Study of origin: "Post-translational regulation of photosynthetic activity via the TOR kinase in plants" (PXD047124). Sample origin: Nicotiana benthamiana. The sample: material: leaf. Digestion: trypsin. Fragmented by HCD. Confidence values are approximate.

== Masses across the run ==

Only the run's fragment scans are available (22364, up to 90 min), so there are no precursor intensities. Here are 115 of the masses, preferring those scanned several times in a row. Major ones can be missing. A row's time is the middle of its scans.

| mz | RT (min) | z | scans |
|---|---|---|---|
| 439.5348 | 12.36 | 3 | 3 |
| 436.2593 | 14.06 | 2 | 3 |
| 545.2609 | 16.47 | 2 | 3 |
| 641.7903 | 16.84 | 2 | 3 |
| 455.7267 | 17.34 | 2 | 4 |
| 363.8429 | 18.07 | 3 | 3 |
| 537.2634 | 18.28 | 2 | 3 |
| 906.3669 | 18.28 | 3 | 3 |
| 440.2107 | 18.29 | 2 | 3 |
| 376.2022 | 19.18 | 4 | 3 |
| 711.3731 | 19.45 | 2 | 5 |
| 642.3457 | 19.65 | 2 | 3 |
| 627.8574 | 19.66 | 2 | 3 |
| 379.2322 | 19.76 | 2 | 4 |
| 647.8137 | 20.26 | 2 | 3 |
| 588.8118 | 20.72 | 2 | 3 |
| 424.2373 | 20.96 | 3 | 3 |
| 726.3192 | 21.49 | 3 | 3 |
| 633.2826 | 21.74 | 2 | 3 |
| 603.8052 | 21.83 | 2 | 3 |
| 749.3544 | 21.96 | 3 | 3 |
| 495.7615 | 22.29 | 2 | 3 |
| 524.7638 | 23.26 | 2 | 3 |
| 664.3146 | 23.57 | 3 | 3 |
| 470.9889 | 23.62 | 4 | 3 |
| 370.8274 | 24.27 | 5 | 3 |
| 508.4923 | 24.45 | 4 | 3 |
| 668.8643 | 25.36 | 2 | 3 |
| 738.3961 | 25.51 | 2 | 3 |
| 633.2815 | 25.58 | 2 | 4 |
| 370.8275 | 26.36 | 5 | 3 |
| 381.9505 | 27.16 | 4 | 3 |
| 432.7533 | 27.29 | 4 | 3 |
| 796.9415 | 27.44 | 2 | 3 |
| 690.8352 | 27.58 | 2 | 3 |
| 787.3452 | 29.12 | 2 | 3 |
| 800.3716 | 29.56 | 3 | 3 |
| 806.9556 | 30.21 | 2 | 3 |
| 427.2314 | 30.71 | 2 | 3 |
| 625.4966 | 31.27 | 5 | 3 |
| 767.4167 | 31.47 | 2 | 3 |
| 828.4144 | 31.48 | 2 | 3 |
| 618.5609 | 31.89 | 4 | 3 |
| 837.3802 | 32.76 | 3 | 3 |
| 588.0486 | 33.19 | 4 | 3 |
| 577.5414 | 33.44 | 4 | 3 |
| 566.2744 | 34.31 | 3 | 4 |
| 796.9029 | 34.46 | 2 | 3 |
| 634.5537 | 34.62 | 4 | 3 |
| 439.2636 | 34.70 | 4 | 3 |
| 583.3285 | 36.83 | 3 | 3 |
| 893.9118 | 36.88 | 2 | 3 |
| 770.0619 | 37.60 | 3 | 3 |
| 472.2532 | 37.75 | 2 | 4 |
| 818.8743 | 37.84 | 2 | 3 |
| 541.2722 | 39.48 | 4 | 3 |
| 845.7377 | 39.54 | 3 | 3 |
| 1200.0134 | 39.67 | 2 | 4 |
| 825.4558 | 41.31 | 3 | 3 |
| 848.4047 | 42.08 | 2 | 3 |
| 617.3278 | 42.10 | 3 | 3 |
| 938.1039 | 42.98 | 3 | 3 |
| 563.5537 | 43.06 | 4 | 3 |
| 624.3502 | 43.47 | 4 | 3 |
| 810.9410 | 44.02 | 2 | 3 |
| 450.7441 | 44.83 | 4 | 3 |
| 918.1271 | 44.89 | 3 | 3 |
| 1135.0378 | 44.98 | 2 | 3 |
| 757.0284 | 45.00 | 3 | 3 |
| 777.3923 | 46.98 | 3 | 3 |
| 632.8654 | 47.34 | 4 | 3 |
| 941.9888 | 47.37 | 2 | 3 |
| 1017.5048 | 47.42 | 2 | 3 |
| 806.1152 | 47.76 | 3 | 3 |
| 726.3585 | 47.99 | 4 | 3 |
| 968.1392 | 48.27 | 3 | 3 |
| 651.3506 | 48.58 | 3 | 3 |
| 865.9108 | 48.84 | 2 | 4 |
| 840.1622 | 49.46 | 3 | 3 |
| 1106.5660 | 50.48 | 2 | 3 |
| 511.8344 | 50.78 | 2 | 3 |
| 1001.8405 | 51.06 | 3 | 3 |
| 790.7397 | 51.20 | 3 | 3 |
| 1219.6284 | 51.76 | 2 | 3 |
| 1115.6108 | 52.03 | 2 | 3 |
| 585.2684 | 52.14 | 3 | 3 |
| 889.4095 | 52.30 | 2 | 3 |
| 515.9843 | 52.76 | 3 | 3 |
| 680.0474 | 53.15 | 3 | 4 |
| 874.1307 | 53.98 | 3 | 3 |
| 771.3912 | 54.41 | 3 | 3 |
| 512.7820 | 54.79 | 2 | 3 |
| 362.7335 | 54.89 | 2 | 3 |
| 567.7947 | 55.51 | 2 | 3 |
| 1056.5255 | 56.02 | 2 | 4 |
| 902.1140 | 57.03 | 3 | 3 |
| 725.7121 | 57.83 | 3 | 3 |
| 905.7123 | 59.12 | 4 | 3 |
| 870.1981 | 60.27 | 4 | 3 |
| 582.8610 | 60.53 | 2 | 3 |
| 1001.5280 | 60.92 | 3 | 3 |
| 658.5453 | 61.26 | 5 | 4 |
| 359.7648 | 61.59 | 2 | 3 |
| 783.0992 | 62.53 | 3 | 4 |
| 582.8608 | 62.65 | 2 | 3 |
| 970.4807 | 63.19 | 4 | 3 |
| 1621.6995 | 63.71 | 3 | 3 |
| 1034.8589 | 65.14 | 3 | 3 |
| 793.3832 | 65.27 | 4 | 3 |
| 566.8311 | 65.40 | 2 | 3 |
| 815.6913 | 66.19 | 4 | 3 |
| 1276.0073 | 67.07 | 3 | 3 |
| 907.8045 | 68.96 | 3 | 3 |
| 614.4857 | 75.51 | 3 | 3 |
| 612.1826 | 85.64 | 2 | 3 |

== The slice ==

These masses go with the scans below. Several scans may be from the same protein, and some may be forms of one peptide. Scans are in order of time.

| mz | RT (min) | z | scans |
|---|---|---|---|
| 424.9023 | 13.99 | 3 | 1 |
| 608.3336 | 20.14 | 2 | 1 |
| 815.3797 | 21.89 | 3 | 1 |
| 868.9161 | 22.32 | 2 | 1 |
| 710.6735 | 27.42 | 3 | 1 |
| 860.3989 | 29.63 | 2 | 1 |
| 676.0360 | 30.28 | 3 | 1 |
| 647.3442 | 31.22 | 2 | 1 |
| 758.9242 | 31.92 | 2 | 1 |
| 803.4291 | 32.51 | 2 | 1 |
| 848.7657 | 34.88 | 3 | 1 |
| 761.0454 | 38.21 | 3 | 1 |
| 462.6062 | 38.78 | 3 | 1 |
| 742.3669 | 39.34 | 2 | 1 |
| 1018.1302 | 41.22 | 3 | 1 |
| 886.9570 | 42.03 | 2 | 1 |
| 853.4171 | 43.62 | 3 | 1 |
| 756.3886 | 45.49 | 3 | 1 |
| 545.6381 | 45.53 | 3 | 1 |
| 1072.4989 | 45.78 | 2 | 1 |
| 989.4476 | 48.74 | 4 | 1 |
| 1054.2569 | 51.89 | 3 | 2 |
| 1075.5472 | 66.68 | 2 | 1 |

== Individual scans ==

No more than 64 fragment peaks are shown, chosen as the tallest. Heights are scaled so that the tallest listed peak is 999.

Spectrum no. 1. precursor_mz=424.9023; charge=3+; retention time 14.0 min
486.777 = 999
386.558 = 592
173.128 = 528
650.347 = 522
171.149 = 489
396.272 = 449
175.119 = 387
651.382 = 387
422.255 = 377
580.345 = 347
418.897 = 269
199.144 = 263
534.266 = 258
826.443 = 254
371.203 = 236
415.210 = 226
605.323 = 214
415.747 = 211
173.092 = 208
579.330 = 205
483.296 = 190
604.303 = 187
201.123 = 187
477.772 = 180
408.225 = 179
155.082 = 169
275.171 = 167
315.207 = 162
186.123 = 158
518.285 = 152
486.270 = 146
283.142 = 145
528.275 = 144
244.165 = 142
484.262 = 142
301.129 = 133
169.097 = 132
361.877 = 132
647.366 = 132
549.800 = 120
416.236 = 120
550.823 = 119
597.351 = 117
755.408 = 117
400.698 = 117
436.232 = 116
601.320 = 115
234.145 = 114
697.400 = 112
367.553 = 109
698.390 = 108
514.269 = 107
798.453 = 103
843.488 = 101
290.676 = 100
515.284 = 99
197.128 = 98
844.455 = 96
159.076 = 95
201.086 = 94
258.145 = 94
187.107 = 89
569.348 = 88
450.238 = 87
Sequence: DGKEVDRVVGAK, 0.99
Protein: Thioredoxin H-type 1 (TRXh, C9DFC1, Nicotiana benthamiana)
Identified fragments:
201.123 y2-NH3
258.145 y3-NH3
275.171 y3
283.142 b3-H2O
315.207 y6^2
367.553 y10^3
371.203 internal VDR
386.558 y11^3
400.698 b7^2
418.897 precursor-H2O^3
422.255 y8^2
450.238 b8^2
477.772 y9-H2O^2
486.777 y9^2
528.275 b10^2
550.823 y10^2
579.330 y11^2

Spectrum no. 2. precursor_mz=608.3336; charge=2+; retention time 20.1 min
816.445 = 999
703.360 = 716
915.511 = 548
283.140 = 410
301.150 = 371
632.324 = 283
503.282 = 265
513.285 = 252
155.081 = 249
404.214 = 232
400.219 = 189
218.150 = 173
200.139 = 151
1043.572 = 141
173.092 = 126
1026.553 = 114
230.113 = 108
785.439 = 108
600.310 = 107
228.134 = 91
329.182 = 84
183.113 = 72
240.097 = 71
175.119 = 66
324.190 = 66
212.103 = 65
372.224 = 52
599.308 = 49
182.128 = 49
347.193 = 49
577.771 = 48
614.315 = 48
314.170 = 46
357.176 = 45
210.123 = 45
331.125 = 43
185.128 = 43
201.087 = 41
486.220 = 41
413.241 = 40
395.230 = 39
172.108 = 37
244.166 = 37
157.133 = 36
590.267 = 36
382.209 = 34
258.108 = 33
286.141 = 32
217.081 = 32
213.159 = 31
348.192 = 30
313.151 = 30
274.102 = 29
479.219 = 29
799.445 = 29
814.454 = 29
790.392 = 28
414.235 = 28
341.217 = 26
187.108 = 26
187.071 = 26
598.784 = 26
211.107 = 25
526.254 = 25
Sequence: ATQVLAEVGEAK, 0.99
Protein: Ribulose bisphosphate carboxylase small subunit, chloroplastic (LOC107771723, Q84QE5, Nicotiana tabacum)
Identified fragments:
155.081 b2-H2O
157.133 internal LA-CO
173.092 b2
185.128 internal LA
187.071 internal GE
200.139 y2-H2O
201.087 internal AE
212.103 internal TQ-H2O
213.159 internal VL
218.150 y2
228.134 internal QV
230.113 internal TQ
240.097 internal GEA-H2O
258.108 internal GEA
283.140 b3-H2O
286.141 internal EVG
301.150 b3
314.170 internal LAE
329.182 y3-H2O
341.217 internal QVL
347.193 y3
357.176 internal AEVG
372.224 a4
382.209 b4-H2O
400.219 b4
404.214 y4
413.241 internal VLAE
503.282 y5
513.285 y10-H2O^2
614.315 y6-H2O
632.324 y6
703.360 y7
816.445 y8
915.511 y9
1026.553 y10-NH3
1043.572 y10

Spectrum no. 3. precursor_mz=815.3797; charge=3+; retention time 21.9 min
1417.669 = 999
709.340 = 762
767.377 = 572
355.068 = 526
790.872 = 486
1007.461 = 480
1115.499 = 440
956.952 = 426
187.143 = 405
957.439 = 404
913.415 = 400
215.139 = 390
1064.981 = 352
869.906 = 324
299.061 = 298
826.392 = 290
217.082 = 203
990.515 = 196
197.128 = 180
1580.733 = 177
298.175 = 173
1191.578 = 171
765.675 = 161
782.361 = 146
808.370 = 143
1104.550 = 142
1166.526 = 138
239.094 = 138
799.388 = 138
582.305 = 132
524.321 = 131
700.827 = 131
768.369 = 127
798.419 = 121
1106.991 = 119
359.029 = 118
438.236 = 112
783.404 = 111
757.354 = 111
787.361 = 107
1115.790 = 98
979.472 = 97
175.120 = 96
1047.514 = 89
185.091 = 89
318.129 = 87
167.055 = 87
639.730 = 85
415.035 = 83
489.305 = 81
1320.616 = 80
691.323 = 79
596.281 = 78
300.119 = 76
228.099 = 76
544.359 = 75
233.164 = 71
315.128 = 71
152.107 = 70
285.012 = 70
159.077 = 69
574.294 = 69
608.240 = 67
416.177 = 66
Sequence: LTTDTSSSAYPESGMNEELRQK, 0.99
Protein: U2 snRNP-associated SURP motif-containing protein-like isoform X1 (LOC104237734, A0A1U7XUS8, Nicotiana sylvestris)
Identified fragments:
159.077 internal SA
187.143 a2
197.128 b2-H2O
215.139 b2
217.082 internal TD
298.175 b3-H2O
300.119 internal TTD-H2O
318.129 internal TTD
544.359 y4
700.827 y12-NH3^2
709.340 y12^2
782.361 y13-NH3^2
790.872 y13^2
826.392 y14^2
869.906 y15^2
913.415 y16^2
1007.461 y18^2
1047.514 y8
1064.981 y19^2
1104.550 y9
1106.991 y20-NH3^2
1115.499 y20^2
1191.578 y10
1320.616 y11
1417.669 y12
1580.733 y13

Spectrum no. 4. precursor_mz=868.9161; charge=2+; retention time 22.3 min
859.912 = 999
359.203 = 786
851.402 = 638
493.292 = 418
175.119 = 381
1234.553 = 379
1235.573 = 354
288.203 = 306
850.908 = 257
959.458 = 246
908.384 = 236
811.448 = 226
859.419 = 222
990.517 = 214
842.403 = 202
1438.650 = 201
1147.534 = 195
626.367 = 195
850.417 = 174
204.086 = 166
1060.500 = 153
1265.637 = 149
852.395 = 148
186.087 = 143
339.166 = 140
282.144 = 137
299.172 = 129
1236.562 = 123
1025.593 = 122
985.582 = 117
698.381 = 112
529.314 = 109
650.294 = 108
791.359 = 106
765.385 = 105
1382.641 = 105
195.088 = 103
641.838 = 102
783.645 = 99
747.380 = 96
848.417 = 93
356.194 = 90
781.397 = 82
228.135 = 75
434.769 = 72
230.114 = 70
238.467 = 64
Sequence: QGLGFSSTSNNDAVPSR, 0.99
Protein: Serine/arginine-rich splicing factor 4 isoform X1 (LOC104247398, A0A1U7YIE5, Nicotiana sylvestris)
Identified fragments:
175.119 y1
186.087 b2
228.135 internal GLG
282.144 b3-NH3
299.172 b3
339.166 b4-NH3
356.194 b4
359.203 y3
529.314 y5
859.912 precursor-H2O^2
959.458 y9
1060.500 y10
1147.534 y11
1234.553 y12
1438.650 y14

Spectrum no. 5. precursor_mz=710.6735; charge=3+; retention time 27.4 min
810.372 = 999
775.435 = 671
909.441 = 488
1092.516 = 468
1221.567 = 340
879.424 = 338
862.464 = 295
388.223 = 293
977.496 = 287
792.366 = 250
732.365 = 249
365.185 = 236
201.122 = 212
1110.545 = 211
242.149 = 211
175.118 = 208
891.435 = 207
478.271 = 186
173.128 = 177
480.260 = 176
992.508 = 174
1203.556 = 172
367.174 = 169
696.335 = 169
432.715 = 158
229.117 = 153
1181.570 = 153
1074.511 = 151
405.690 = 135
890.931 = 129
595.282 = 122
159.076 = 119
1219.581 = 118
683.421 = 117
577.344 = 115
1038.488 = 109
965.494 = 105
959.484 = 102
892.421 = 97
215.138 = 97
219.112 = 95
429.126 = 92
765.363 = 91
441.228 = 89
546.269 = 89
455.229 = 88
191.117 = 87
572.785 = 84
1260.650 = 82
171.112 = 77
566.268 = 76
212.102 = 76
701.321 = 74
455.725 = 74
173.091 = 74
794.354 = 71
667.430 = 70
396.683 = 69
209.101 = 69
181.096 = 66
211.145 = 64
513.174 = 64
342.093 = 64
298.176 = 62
Sequence: SAAHIDTNVEDDSPTVLSMK, 0.99
Protein: Uncharacterized protein LOC104239460 isoform X1 (LOC104239460, A0A1U7XZI6, Nicotiana sylvestris)
Identified fragments:
159.076 b2
173.128 internal TV-CO
201.122 internal TV
209.101 internal AH
212.102 b3-H2O
229.117 internal ID
298.176 internal PTV
365.185 y3
367.174 b4
388.223 y7^2
396.683 b8-H2O^2
405.690 b8^2
455.229 b9^2
478.271 y4
480.260 b5
577.344 y5
595.282 b6
696.335 b7
775.435 y7
792.366 b8-H2O
810.372 b8
862.464 y8
891.435 b9-H2O
892.421 b9-NH3
909.441 b9
959.484 y9-H2O
977.496 y9
1038.488 b10
1074.511 y10-H2O
1092.516 y10
1203.556 y11-H2O
1221.567 y11

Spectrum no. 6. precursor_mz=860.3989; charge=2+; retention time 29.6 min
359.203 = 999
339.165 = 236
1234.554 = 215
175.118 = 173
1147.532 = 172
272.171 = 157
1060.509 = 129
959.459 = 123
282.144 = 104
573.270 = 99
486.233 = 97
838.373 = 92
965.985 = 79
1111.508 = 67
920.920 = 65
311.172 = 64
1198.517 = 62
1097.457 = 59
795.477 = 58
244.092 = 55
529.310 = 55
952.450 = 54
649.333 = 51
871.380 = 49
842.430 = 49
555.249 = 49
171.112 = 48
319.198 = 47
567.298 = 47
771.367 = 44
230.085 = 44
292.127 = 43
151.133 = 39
Compared with scan 4, this peptide measures about 17.03 Da lighter. Recurring here: scan 4's y1, y3, y5, y9, y10, y11 and y12. Moved by the same mass: that scan's b3 to 282.144, b4 to 339.165.
Sequence: (pyro)-QGLGFSSTSNNDAVPSR, 0.99
Protein: Serine/arginine-rich splicing factor 4 isoform X1 (LOC104247398, A0A1U7YIE5, Nicotiana sylvestris)
Identified fragments:
171.112 internal GL
175.118 y1
282.144 b3
292.127 internal GFS
311.172 a4
339.165 b4
359.203 y3
486.233 b5
529.310 y5
555.249 b6-H2O
573.270 b6
959.459 y9
1060.509 y10
1147.532 y11
1234.554 y12

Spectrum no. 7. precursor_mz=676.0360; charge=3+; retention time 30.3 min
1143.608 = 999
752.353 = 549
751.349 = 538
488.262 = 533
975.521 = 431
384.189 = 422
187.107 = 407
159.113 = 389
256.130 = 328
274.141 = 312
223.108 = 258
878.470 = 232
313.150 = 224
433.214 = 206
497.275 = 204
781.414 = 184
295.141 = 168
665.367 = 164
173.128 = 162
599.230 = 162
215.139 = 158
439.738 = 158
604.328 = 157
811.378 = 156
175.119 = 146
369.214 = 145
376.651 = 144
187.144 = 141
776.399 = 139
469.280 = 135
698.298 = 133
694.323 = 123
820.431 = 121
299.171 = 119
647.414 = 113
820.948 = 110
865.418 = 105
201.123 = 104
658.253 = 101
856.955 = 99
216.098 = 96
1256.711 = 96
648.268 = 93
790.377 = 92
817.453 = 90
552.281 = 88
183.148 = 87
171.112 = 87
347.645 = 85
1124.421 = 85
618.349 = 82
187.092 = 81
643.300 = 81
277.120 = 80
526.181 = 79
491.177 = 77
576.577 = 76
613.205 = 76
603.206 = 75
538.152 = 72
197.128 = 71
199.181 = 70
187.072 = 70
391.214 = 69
Sequence: SVSLPSQALPAPPPGHMAIR, 0.90
Protein: U2 snRNP-associated SURP motif-containing protein-like isoform X1 (LOC104237734, A0A1U7XUS8, Nicotiana sylvestris)
Identified fragments:
159.113 a2
175.119 y1
187.107 b2
256.130 b3-H2O
274.141 b3
295.141 internal PSQ-H2O
313.150 internal PSQ
369.214 b4-H2O
384.189 internal PSQA
391.214 y7^2
439.738 y8^2
488.262 y9^2
497.275 internal PSQAL
781.414 y7
820.431 y16^2
878.470 y8
975.521 y9
1143.608 y11
1256.711 y12

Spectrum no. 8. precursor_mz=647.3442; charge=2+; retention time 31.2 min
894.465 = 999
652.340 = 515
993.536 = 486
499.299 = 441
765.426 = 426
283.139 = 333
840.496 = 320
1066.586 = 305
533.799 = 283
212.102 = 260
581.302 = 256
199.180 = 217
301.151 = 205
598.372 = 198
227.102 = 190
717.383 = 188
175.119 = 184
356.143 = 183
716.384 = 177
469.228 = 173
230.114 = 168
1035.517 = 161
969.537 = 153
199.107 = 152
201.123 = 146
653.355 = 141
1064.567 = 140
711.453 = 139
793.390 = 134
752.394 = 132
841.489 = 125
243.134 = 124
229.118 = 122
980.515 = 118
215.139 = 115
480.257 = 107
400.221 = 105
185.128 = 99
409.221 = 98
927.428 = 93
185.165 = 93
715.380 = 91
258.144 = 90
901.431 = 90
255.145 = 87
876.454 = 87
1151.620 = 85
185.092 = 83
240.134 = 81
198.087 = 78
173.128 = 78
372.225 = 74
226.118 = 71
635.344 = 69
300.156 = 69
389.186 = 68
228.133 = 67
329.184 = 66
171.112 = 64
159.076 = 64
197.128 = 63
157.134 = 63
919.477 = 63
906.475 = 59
Sequence: AASAVELATAFSR, 0.99
Protein: Uncharacterized protein LOC107781268 isoform X1 (LOC107781268, A0A1S3YZB6, Nicotiana tabacum)
Identified fragments:
157.134 internal LA-CO
159.076 internal AS
171.112 internal AV
175.119 y1
185.128 internal LA
201.123 internal VE-CO
212.102 b3-H2O
215.139 internal EL-CO
229.118 internal VE
230.114 b3
240.134 internal SAV-H2O
243.134 internal EL
258.144 internal SAV
283.139 b4-H2O
300.156 internal AVE
301.151 b4
329.184 internal ASAV
372.225 a5
400.221 b5
409.221 y3
480.257 y4
581.302 y5
652.340 y6
765.426 y7
876.454 y8-H2O
894.465 y8
993.536 y9
1064.567 y10
1151.620 y11

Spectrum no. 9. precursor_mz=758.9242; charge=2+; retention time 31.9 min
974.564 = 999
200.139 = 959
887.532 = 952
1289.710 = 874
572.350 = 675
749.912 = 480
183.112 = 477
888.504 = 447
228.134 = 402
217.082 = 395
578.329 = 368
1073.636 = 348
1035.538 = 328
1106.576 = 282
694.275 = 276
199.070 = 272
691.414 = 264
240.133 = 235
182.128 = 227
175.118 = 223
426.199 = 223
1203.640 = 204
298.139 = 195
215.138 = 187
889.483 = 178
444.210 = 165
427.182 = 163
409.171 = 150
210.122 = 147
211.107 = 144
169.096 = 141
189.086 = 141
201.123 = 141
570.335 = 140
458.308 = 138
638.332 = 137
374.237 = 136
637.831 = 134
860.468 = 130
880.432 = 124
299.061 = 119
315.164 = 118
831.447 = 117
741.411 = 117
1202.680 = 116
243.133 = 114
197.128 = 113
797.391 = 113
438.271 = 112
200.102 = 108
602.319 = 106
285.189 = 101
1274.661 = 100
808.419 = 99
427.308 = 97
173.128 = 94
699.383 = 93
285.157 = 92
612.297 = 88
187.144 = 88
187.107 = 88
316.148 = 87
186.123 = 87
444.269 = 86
Sequence: QVSEVSPVLGFQVK, 0.99
Protein: Uncharacterized protein LOC104239460 isoform X1 (LOC104239460, A0A1U7XZI6, Nicotiana sylvestris)
Identified fragments:
169.096 internal VS-H2O
187.107 internal VS
189.086 internal SE-CO
197.128 internal PV
199.070 internal SE-H2O
200.139 a2
210.122 b2-H2O
211.107 b2-NH3
217.082 internal SE
228.134 b2
298.139 b3-NH3
315.164 b3
316.148 internal VSE
374.237 y3
426.199 b4-H2O
427.182 b4-NH3
444.210 b4
444.269 y8^2
578.329 y5
612.297 b6-H2O
691.414 y6
749.912 precursor-H2O^2
808.419 b8-H2O
887.532 y8
974.564 y9
1073.636 y10
1202.680 y11
1289.710 y12

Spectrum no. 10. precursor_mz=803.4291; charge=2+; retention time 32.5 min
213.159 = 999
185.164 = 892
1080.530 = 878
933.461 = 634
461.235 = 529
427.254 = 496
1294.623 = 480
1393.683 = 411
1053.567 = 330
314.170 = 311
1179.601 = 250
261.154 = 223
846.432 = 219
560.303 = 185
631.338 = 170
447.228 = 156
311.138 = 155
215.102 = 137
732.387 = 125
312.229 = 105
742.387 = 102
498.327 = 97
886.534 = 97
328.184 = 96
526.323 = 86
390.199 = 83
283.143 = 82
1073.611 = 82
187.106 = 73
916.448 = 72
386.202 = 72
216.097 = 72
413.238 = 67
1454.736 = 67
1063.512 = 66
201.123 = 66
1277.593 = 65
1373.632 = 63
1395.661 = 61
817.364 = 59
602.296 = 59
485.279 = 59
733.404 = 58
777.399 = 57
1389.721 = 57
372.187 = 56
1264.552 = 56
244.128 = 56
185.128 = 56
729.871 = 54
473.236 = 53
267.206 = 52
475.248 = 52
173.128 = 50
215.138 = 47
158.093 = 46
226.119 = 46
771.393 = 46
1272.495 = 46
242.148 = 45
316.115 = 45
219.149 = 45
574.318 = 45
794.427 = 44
Sequence: LVVDVFSNTAVAENK, 0.99
Protein: Protein TIC 62, chloroplastic (LOC104224400, A0A1U7WAS8, Nicotiana sylvestris)
Identified fragments:
185.164 a2
187.106 internal VD-CO
213.159 b2
215.102 internal VD
216.097 internal NT
242.148 internal AVA
244.128 y2-NH3
261.154 y2
312.229 b3
314.170 internal VVD
372.187 y3-H2O
386.202 internal NTAV
390.199 y3
413.238 internal VVDV
427.254 b4
461.235 y4
498.327 a5
526.323 b5
560.303 y5
631.338 y6
732.387 y7
794.427 precursor-H2O^2
846.432 y8
933.461 y9
1063.512 y10-NH3
1080.530 y10
1179.601 y11
1277.593 y12-NH3
1294.623 y12
1393.683 y13

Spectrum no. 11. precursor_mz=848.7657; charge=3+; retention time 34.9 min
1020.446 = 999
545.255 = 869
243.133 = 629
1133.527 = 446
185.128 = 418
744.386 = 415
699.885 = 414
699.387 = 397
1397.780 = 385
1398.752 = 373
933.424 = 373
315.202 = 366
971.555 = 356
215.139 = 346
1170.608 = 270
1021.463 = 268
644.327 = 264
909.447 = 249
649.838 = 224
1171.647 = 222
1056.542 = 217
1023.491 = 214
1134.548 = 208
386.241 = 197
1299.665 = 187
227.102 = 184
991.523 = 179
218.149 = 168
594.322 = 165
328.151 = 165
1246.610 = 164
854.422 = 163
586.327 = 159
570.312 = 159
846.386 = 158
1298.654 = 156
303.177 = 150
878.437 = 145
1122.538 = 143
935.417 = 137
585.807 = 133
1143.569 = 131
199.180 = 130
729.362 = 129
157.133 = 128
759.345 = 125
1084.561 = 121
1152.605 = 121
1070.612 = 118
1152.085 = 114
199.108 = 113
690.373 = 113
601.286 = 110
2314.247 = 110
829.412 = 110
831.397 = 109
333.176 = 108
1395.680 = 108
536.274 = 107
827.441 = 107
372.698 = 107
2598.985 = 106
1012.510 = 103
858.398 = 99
Sequence: LELDVKPEM(ox)VQLLSSSDVPDDAK, 0.99
Protein: Uncharacterized protein LOC104239460 isoform X1 (LOC104239460, A0A1U7XZI6, Nicotiana sylvestris)
Identified fragments:
199.108 internal PE-CO
215.139 a2
218.149 y2
227.102 internal PE
243.133 b2
333.176 y3
536.274 b9^2
545.255 y5
570.312 b5
585.807 b10^2
644.327 y6
649.838 b11^2
759.345 y7
846.386 y8
933.424 y9
991.523 b18-H2O^2
1020.446 y10
1133.527 y11
1152.605 b10-H2O
1170.608 b10
1246.610 y12
1298.654 b11
1299.665 b11 M+1

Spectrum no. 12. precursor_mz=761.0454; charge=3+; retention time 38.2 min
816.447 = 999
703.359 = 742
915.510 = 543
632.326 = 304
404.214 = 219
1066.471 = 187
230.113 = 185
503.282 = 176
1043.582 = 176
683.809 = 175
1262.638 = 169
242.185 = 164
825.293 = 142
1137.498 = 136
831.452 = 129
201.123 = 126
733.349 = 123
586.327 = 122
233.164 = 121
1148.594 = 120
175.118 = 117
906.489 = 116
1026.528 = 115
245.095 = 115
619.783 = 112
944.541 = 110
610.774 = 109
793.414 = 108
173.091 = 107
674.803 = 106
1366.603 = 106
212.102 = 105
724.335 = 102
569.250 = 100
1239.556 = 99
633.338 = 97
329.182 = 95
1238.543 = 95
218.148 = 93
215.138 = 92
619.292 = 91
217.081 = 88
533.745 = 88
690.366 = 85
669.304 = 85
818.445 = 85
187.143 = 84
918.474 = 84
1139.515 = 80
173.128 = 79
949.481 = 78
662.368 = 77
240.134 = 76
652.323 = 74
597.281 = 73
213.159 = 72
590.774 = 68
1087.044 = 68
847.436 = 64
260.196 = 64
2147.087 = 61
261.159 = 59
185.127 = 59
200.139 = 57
Relative to scan 2, this peptide measures about 1065.46 Da heavier. Shared peaks include that scan's y2, y4, y5, y6, y7, y8, y9 and y10. Moved by the same mass: scan 2's b2 to 1238.543 (b11 here), b3 to 1366.603 (b12 here).
Sequence: KLPM(ox)FGC(cam)TDATQVLAEVGEAK, 0.95 / KLP(ox)MFGC(cam)TDATQVLAEVGEAK, 0.05
Too few site-determining ions to place the modification firmly.
Protein: Ribulose bisphosphate carboxylase small subunit, chloroplastic (LOC107771723, Q84QE5, Nicotiana tabacum)
Identified fragments (best match):
173.091 internal AT
185.127 internal LA
200.139 y2-H2O
201.123 y2-NH3
212.102 internal TQ-H2O
213.159 internal VL
217.081 internal TD
218.148 y2
230.113 internal TQ
242.185 b2
245.095 internal PM(ox)
329.182 y3-H2O
404.214 y4
503.282 y5
533.745 b9^2
569.250 b10^2
610.774 b11-H2O^2
619.783 b11^2
632.326 y6
633.338 b5
662.368 a6
674.803 b12-H2O^2
683.809 b12^2
690.366 b6
703.359 y7
724.335 b13-H2O^2
733.349 b13^2
816.447 y8
915.510 y9
1026.528 y10-NH3
1043.582 y10
1066.471 b9
1137.498 b10
1238.543 b11
1239.556 b11 M+1
1366.603 b12

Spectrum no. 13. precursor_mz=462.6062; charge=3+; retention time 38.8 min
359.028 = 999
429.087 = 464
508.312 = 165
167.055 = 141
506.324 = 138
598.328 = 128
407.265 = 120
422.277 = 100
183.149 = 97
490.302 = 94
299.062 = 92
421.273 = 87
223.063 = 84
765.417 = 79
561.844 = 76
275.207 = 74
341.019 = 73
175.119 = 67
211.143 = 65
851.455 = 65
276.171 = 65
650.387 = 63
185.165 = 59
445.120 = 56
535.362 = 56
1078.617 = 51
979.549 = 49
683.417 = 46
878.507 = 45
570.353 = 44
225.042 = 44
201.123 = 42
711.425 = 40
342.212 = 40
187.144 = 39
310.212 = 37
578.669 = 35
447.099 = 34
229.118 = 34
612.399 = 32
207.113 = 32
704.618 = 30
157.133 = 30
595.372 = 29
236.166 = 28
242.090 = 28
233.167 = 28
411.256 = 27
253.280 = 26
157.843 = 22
Sequence: PPIVTLDDLFKK, 0.99
Protein: Uncharacterized protein LOC104239460 isoform X1 (LOC104239460, A0A1U7XZI6, Nicotiana sylvestris)
Identified fragments:
275.207 y2
310.212 internal PIV
407.265 b4
422.277 y3
490.302 b5-H2O
508.312 b5
535.362 y4
650.387 y5
765.417 y6
851.455 b8
878.507 y7
979.549 y8
1078.617 y9

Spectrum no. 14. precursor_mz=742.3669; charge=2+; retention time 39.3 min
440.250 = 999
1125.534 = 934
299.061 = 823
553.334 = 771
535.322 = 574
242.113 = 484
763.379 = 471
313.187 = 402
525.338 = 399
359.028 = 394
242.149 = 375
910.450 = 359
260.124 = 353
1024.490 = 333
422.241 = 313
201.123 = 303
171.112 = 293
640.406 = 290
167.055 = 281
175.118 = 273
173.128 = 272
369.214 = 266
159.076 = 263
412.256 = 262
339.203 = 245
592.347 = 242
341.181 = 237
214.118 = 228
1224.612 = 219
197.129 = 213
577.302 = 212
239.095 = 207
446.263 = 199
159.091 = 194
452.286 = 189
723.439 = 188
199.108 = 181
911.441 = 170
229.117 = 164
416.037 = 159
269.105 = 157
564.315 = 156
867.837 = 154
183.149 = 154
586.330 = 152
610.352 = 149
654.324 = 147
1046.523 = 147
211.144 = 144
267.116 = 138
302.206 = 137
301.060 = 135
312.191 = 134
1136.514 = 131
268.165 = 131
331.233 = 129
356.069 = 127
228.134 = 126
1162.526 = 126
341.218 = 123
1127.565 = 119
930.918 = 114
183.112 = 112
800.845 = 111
Sequence: TGTVTNFWMDAIK, 0.99
Protein: Uncharacterized protein LOC104239460 isoform X1 (LOC104239460, A0A1U7XZI6, Nicotiana sylvestris)
Identified fragments:
159.076 b2
159.091 Imm-W
242.113 b3-H2O
260.124 b3
331.233 y3
341.181 b4-H2O
446.263 y4
577.302 y5
654.324 y11-H2O^2
763.379 y6
910.450 y7
1024.490 y8
1125.534 y9
1224.612 y10

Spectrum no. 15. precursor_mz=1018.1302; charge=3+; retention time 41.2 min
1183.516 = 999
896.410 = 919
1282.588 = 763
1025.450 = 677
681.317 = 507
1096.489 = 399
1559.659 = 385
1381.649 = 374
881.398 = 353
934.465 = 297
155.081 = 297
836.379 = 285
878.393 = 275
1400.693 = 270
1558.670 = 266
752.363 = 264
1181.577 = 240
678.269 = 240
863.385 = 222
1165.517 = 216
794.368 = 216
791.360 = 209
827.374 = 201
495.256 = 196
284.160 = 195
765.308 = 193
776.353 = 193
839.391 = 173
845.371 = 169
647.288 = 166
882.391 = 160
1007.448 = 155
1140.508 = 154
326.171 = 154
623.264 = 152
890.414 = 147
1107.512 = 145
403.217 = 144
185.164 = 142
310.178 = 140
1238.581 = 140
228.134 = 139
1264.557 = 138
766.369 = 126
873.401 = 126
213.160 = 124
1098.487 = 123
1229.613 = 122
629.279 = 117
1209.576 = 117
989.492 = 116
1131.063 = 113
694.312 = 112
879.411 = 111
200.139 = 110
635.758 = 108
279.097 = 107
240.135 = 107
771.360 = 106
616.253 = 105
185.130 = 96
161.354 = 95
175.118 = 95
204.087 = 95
Sequence: TSLTEDFSPESSYNIVVSAEGSAGENAYK, 0.99
Protein: Protein TIC 62, chloroplastic (LOC104224400, A0A1U7WAS8, Nicotiana sylvestris)
Identified fragments:
185.164 internal IV-CO
200.139 internal NI-CO
213.160 internal IV
228.134 internal NI
284.160 b3-H2O
310.178 y2
403.217 b4
495.256 y4
629.279 b6-H2O
647.288 b6
678.269 internal PESSYN
681.317 y6
752.363 y7
776.353 b7-H2O
794.368 b7
839.391 y8
863.385 b8-H2O
878.393 y9-H2O
881.398 b8
896.410 y9
1007.448 y10-H2O
1025.450 y10
1096.489 y11
1165.517 y12-H2O
1183.516 y12
1264.557 y13-H2O
1282.588 y13
1381.649 y14
1558.670 b14

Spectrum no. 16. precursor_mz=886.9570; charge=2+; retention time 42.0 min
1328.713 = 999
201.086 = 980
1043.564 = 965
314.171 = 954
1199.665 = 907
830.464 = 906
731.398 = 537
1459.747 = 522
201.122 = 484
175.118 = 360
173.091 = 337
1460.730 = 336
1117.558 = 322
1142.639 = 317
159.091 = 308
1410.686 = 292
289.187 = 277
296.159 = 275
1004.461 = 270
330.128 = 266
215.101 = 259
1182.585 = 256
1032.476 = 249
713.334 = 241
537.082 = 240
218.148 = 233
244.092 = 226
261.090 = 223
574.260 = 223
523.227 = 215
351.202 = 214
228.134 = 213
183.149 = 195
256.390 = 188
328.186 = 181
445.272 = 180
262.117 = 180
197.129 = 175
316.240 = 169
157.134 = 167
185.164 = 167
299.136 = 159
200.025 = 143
Sequence: EALMEGVNVVAEEIAAK, 0.99
Protein: Delta(3,5)-Delta(2,4)-dienoyl-CoA isomerase, mitochondrial isoform X1 (LOC104244791, A0A1U7Y9H4, Nicotiana sylvestris)
Identified fragments:
173.091 a2
201.086 b2
201.122 y2-NH3
218.148 y2
261.090 internal ME
289.187 y3
296.159 b3-H2O
314.171 b3
330.128 internal AEE
574.260 b5
731.398 y7
830.464 y8
1043.564 y10
1142.639 y11
1199.665 y12
1328.713 y13
1459.747 y14

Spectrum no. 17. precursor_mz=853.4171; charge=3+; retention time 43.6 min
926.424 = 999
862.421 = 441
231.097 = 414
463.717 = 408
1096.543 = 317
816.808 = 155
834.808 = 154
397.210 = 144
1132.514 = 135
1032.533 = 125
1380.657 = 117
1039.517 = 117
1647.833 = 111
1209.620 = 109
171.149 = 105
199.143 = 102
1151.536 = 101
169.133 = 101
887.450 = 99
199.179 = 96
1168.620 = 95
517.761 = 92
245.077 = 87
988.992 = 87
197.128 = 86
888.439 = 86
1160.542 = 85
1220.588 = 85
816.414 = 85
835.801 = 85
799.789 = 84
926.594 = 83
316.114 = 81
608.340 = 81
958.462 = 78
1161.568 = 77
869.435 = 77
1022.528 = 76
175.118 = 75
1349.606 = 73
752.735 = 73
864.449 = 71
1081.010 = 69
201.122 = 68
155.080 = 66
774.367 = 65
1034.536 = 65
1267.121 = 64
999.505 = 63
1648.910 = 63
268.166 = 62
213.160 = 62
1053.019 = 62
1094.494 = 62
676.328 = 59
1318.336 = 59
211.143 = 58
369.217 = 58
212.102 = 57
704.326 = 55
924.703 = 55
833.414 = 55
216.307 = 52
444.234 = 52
Sequence: VVSTETAQAFADEIGIPFM(ox)ETSAK, 0.90
Protein: a variant or close relative of Ras-related protein RABD2a-like (LOC104219392, A0A1U7W172, Nicotiana sylvestris)
Identified fragments:
171.149 a2
199.143 b2
201.122 y2-NH3
268.166 b3-H2O
316.114 internal ADE
369.217 b4-H2O
463.717 y8^2
816.414 b8
869.435 b9-H2O
887.450 b9
926.424 y8
1032.533 y10-CH4SO
1039.517 y9
1096.543 y10
1209.620 y11
1220.588 b12
1349.606 b13

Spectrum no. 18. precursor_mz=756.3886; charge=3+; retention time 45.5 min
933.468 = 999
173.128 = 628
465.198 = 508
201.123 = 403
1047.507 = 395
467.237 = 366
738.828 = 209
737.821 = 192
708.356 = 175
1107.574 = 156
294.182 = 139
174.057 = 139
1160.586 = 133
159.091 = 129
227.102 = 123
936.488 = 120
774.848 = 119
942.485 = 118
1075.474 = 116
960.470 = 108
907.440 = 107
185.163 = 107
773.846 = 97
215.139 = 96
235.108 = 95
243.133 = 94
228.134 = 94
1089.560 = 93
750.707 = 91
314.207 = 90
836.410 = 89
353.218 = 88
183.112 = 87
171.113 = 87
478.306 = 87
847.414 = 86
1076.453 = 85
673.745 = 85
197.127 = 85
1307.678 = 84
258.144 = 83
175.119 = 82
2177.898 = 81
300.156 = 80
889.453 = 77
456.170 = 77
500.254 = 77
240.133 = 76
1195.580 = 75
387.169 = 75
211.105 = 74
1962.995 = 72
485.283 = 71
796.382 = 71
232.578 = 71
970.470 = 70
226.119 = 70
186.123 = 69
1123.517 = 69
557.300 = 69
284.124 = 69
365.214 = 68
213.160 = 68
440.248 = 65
Sequence: SILGSVTTSNFLNPQDDLAFK, 0.99
Protein: Protein TOC75-3, chloroplastic-like (LOC107815100, A0A1S4C5E5, Nicotiana tabacum)
Identified fragments:
171.113 internal LG
173.128 a2
183.112 y3^2
201.123 b2
226.119 internal PQ
228.134 internal LN
240.133 internal LGS-H2O
258.144 internal LGS
294.182 y2
300.156 internal DLA
314.207 b3
353.218 b4-H2O
365.214 y3
440.248 b5-H2O
456.170 internal PQDD
467.237 y8^2
478.306 y4
708.356 y6
750.707 precursor-NH3^3
796.382 y14-H2O^2
836.410 y7
847.414 y15-NH3^2
933.468 y8
942.485 b10-H2O
1047.507 y9
1089.560 b11-H2O
1107.574 b11
1160.586 y10
1307.678 y11

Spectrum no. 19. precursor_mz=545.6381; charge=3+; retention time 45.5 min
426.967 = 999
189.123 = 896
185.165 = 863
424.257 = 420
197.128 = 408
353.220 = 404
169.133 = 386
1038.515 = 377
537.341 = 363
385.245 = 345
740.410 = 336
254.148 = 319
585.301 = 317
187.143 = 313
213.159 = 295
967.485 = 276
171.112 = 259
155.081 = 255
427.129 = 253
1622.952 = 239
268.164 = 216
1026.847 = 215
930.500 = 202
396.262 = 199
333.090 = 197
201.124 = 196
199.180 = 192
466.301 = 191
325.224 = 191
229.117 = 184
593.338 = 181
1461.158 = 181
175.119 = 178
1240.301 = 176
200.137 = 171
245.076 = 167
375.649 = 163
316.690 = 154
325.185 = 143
Sequence: unassigned

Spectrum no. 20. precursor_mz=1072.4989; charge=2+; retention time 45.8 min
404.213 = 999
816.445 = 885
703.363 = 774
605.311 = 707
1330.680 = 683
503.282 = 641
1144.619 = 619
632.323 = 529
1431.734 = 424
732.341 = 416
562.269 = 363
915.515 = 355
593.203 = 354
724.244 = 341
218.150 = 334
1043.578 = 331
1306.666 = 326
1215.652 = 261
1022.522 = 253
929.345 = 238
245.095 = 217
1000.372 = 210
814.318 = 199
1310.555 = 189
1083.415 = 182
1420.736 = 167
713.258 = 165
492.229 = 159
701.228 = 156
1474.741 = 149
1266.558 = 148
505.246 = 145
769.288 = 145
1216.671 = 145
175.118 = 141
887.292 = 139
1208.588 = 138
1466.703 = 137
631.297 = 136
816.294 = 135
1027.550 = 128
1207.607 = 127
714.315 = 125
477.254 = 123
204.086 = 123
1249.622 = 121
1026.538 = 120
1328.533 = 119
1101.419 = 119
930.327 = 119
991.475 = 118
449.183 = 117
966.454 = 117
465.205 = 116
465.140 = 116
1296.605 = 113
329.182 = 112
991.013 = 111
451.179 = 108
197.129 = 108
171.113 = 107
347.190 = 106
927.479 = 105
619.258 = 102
Against scan 12, this peptide measures about 137.13 Da lighter. The peaks in common include that scan's y2, y4, y5, y6, y7, y8, y9 and y10. Moved by the same mass: scan 12's b9 to 929.345 (b8 here), b10 to 1000.372 (b9 here), b11 to 1101.419 (b10 here).
Sequence: LPM(ox)FGC(triox)TDATQVLAEVGEAK, 0.85
Protein: Ribulose bisphosphate carboxylase small subunit, chloroplastic (LOC107771723, Q84QE5, Nicotiana tabacum)
Identified fragments:
218.150 y2
245.095 internal PM(ox)
329.182 y3-H2O
347.190 y3
404.213 y4
449.183 internal PM(ox)FG
477.254 a4
503.282 y5
505.246 b4
562.269 b5
632.323 y6
701.228 internal PM(ox)FGC(triox)T
703.363 y7
713.258 b6
814.318 b7
816.445 y8
915.515 y9
929.345 b8
1000.372 b9
1026.538 y10-NH3
1027.550 y10-NH3 M+1
1043.578 y10
1083.415 b10-H2O
1101.419 b10
1144.619 y11
1215.652 y12
1328.533 b12
1330.680 y13
1431.734 y14

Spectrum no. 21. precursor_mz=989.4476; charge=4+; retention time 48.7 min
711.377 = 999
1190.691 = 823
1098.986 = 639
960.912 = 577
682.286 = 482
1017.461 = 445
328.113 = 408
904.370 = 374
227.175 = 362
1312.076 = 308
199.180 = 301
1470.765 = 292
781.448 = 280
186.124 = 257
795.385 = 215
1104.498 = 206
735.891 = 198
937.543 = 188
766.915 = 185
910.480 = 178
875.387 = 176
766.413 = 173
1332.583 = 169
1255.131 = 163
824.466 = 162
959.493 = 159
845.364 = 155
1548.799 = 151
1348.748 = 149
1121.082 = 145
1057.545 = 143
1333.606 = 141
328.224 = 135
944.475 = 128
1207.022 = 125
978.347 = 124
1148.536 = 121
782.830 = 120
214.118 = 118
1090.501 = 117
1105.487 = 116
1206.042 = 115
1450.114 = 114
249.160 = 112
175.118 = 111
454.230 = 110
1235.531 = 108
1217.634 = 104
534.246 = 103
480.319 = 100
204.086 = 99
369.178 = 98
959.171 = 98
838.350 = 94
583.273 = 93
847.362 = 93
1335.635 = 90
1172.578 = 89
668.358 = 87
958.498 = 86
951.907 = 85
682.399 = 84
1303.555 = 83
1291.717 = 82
Sequence: LITPEGAVEFDC(cam)PDDVYILDQAEEMGHDLPYSC(cam)R, 0.99
Protein: Ferredoxin (P83526, Nicotiana tabacum)
Identified fragments:
175.118 y1
199.180 a2
227.175 b2
328.113 internal PDD
328.224 b3
454.230 internal PEGAV
583.273 internal PEGAVE
682.286 y5
781.448 b8
782.830 y13^2
795.385 y6
838.350 y14-NH3^2
904.370 y15^2
910.480 b9
951.907 y16-H2O^2
960.912 y16^2
1017.461 y17^2
1057.545 b10
1098.986 y18^2
1104.498 y9
1148.536 y19^2
1172.578 b11
1206.042 y20^2
1235.531 y10
1303.555 y22-NH3^2
1312.076 y22^2

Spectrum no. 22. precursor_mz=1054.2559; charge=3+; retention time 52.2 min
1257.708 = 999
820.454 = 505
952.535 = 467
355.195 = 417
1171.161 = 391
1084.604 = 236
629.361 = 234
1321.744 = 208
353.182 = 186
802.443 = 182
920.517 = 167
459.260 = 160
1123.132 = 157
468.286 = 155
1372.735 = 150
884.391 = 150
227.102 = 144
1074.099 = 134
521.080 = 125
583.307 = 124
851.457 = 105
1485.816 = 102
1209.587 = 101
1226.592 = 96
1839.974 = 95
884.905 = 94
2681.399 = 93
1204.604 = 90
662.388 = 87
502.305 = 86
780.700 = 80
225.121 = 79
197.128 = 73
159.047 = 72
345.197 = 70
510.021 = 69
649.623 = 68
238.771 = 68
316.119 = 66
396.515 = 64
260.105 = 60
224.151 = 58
Sequence: (pyro)-QLQPEKLPPPPLPEKLDPPIVTLDDLFK, 0.90
Protein: Uncharacterized protein LOC104239460 isoform X1 (LOC104239460, A0A1U7XZI6, Nicotiana sylvestris)
Identified fragments:
197.128 a2
225.121 b2
227.102 internal PE
353.182 b3
355.195 internal PEK
459.260 b8^2
502.305 internal PPPPL
583.307 internal PEKLD
629.361 y11^2
662.388 internal PEKLPP
802.443 b7-H2O
820.454 b7
851.457 y7
920.517 y16^2
952.535 b17^2
1074.099 y19^2
1171.161 y21^2
1257.708 y11
1321.744 b12
1372.735 y12
1485.816 y13
1839.974 y16

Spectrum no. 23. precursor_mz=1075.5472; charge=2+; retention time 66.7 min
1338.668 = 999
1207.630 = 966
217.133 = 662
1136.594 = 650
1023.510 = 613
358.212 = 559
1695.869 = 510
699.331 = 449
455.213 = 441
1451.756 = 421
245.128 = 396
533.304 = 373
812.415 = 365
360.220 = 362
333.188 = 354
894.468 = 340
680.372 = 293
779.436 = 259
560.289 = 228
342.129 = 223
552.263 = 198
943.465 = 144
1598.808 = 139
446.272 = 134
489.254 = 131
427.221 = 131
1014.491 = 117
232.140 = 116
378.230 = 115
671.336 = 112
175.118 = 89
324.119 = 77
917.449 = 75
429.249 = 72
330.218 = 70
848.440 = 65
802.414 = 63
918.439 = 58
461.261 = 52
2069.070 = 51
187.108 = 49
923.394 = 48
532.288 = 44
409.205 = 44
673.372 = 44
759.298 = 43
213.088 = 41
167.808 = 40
Sequence: (pyro)-QTELPFLMAIEDVFSITGR, 0.99
Protein: Elongation factor TuA, chloroplastic (TUFA, Q40450, Nicotiana sylvestris) (or a close relative)
Identified fragments:
175.118 y1
213.088 b2
217.133 internal PF-CO
232.140 y2
245.128 internal PF
324.119 b3-H2O
333.188 y3
342.129 b3
358.212 internal LPF
427.221 a4
429.249 y4-NH3
446.272 y4
455.213 b4
489.254 internal PFLM
533.304 y5
552.263 b5
560.289 y10-NH3^2
671.336 a6
673.372 internal PFLMAI
680.372 y6
699.331 b6
779.436 y7
812.415 b7
848.440 y15^2
894.468 y8
943.465 b8
1014.491 b9
1023.510 y9
1136.594 y10
1207.630 y11
1338.668 y12
1451.756 y13
1598.808 y14
1695.869 y15

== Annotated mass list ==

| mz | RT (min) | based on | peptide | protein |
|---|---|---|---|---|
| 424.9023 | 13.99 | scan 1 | DGKEVDRVVGAK | TRXh |
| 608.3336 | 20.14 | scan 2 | ATQVLAEVGEAK | Ribulose bisphosphate carboxylase small subunit, chloroplastic (Q84QE5) |
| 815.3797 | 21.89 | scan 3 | LTTDTSSSAYPESGMNEELRQK | U2 snRNP-associated SURP motif-containing protein-like isoform X1 (A0A1U7XUS8) |
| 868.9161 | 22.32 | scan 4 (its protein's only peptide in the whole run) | QGLGFSSTSNNDAVPSR | Serine/arginine-rich splicing factor 4 isoform X1 (A0A1U7YIE5) (rests on one peptide) |
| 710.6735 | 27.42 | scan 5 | SAAHIDTNVEDDSPTVLSMK | Uncharacterized protein LOC104239460 isoform X1 (A0A1U7XZI6) |
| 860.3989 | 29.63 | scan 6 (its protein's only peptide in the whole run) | (pyro)-QGLGFSSTSNNDAVPSR | Serine/arginine-rich splicing factor 4 isoform X1 (A0A1U7YIE5) (rests on one peptide) |
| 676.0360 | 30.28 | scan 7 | SVSLPSQALPAPPPGHMAIR | U2 snRNP-associated SURP motif-containing protein-like isoform X1 (A0A1U7XUS8) |
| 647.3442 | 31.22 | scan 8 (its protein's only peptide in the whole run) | AASAVELATAFSR | Uncharacterized protein LOC107781268 isoform X1 (A0A1S3YZB6) (rests on one peptide) |
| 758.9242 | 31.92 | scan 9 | QVSEVSPVLGFQVK | Uncharacterized protein LOC104239460 isoform X1 (A0A1U7XZI6) |
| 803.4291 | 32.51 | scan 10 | LVVDVFSNTAVAENK | Protein TIC 62, chloroplastic (A0A1U7WAS8) |
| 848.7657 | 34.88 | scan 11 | LELDVKPEM(ox)VQLLSSSDVPDDAK | Uncharacterized protein LOC104239460 isoform X1 (A0A1U7XZI6) |
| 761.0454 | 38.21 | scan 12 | KLPM(ox)FGC(cam)TDATQVLAEVGEAK (site uncertain) | Ribulose bisphosphate carboxylase small subunit, chloroplastic (Q84QE5) |
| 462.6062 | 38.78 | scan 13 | PPIVTLDDLFKK | Uncharacterized protein LOC104239460 isoform X1 (A0A1U7XZI6) |
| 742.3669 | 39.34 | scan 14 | TGTVTNFWMDAIK | Uncharacterized protein LOC104239460 isoform X1 (A0A1U7XZI6) |
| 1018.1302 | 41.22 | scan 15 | TSLTEDFSPESSYNIVVSAEGSAGENAYK | Protein TIC 62, chloroplastic (A0A1U7WAS8) |
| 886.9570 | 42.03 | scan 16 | EALMEGVNVVAEEIAAK | Delta(3,5)-Delta(2,4)-dienoyl-CoA isomerase, mitochondrial isoform X1 (A0A1U7Y9H4) |
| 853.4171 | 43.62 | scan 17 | VVSTETAQAFADEIGIPFM(ox)ETSAK | a variant or close relative of Ras-related protein RABD2a-like (A0A1U7W172) |
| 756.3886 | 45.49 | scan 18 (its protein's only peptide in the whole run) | SILGSVTTSNFLNPQDDLAFK | Protein TOC75-3, chloroplastic-like (A0A1S4C5E5) (rests on one peptide) |
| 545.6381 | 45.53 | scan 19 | unknown | - |
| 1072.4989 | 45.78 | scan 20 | LPM(ox)FGC(triox)TDATQVLAEVGEAK | Ribulose bisphosphate carboxylase small subunit, chloroplastic (Q84QE5) |
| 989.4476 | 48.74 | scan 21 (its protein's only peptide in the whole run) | LITPEGAVEFDC(cam)PDDVYILDQAEEMGHDLPYSC(cam)R | Ferredoxin (P83526) (rests on one peptide) |
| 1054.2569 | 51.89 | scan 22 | (pyro)-QLQPEKLPPPPLPEKLDPPIVTLDDLFK | Uncharacterized protein LOC104239460 isoform X1 (A0A1U7XZI6) |
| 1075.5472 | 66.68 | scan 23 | (pyro)-QTELPFLMAIEDVFSITGR | TUFA (or a close relative) |

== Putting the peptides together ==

- Scans 2, 12 and 20: 3 peptides of Ribulose bisphosphate carboxylase small subunit, chloroplastic (LOC107771723, Q84QE5, Nicotiana tabacum). These scans cover residues 128-148 of its 180 residues.
- Scans 3 and 7: 2 peptides of U2 snRNP-associated SURP motif-containing protein-like isoform X1 (LOC104237734, A0A1U7XUS8, Nicotiana sylvestris). These scans cover residues 261-280 and 798-819 of its 947 residues.
- Scans 5, 9, 11, 13, 14 and 22: 6 peptides of Uncharacterized protein LOC104239460 isoform X1 (LOC104239460, A0A1U7XZI6, Nicotiana sylvestris). These scans cover residues 217-230, 410-432, 530-549, 653-665 and 751-779 of its 809 residues.
- Scans 10 and 15: 2 peptides of Protein TIC 62, chloroplastic (LOC104224400, A0A1U7WAS8, Nicotiana sylvestris). These scans cover residues 269-297 and 306-320 of its 508 residues.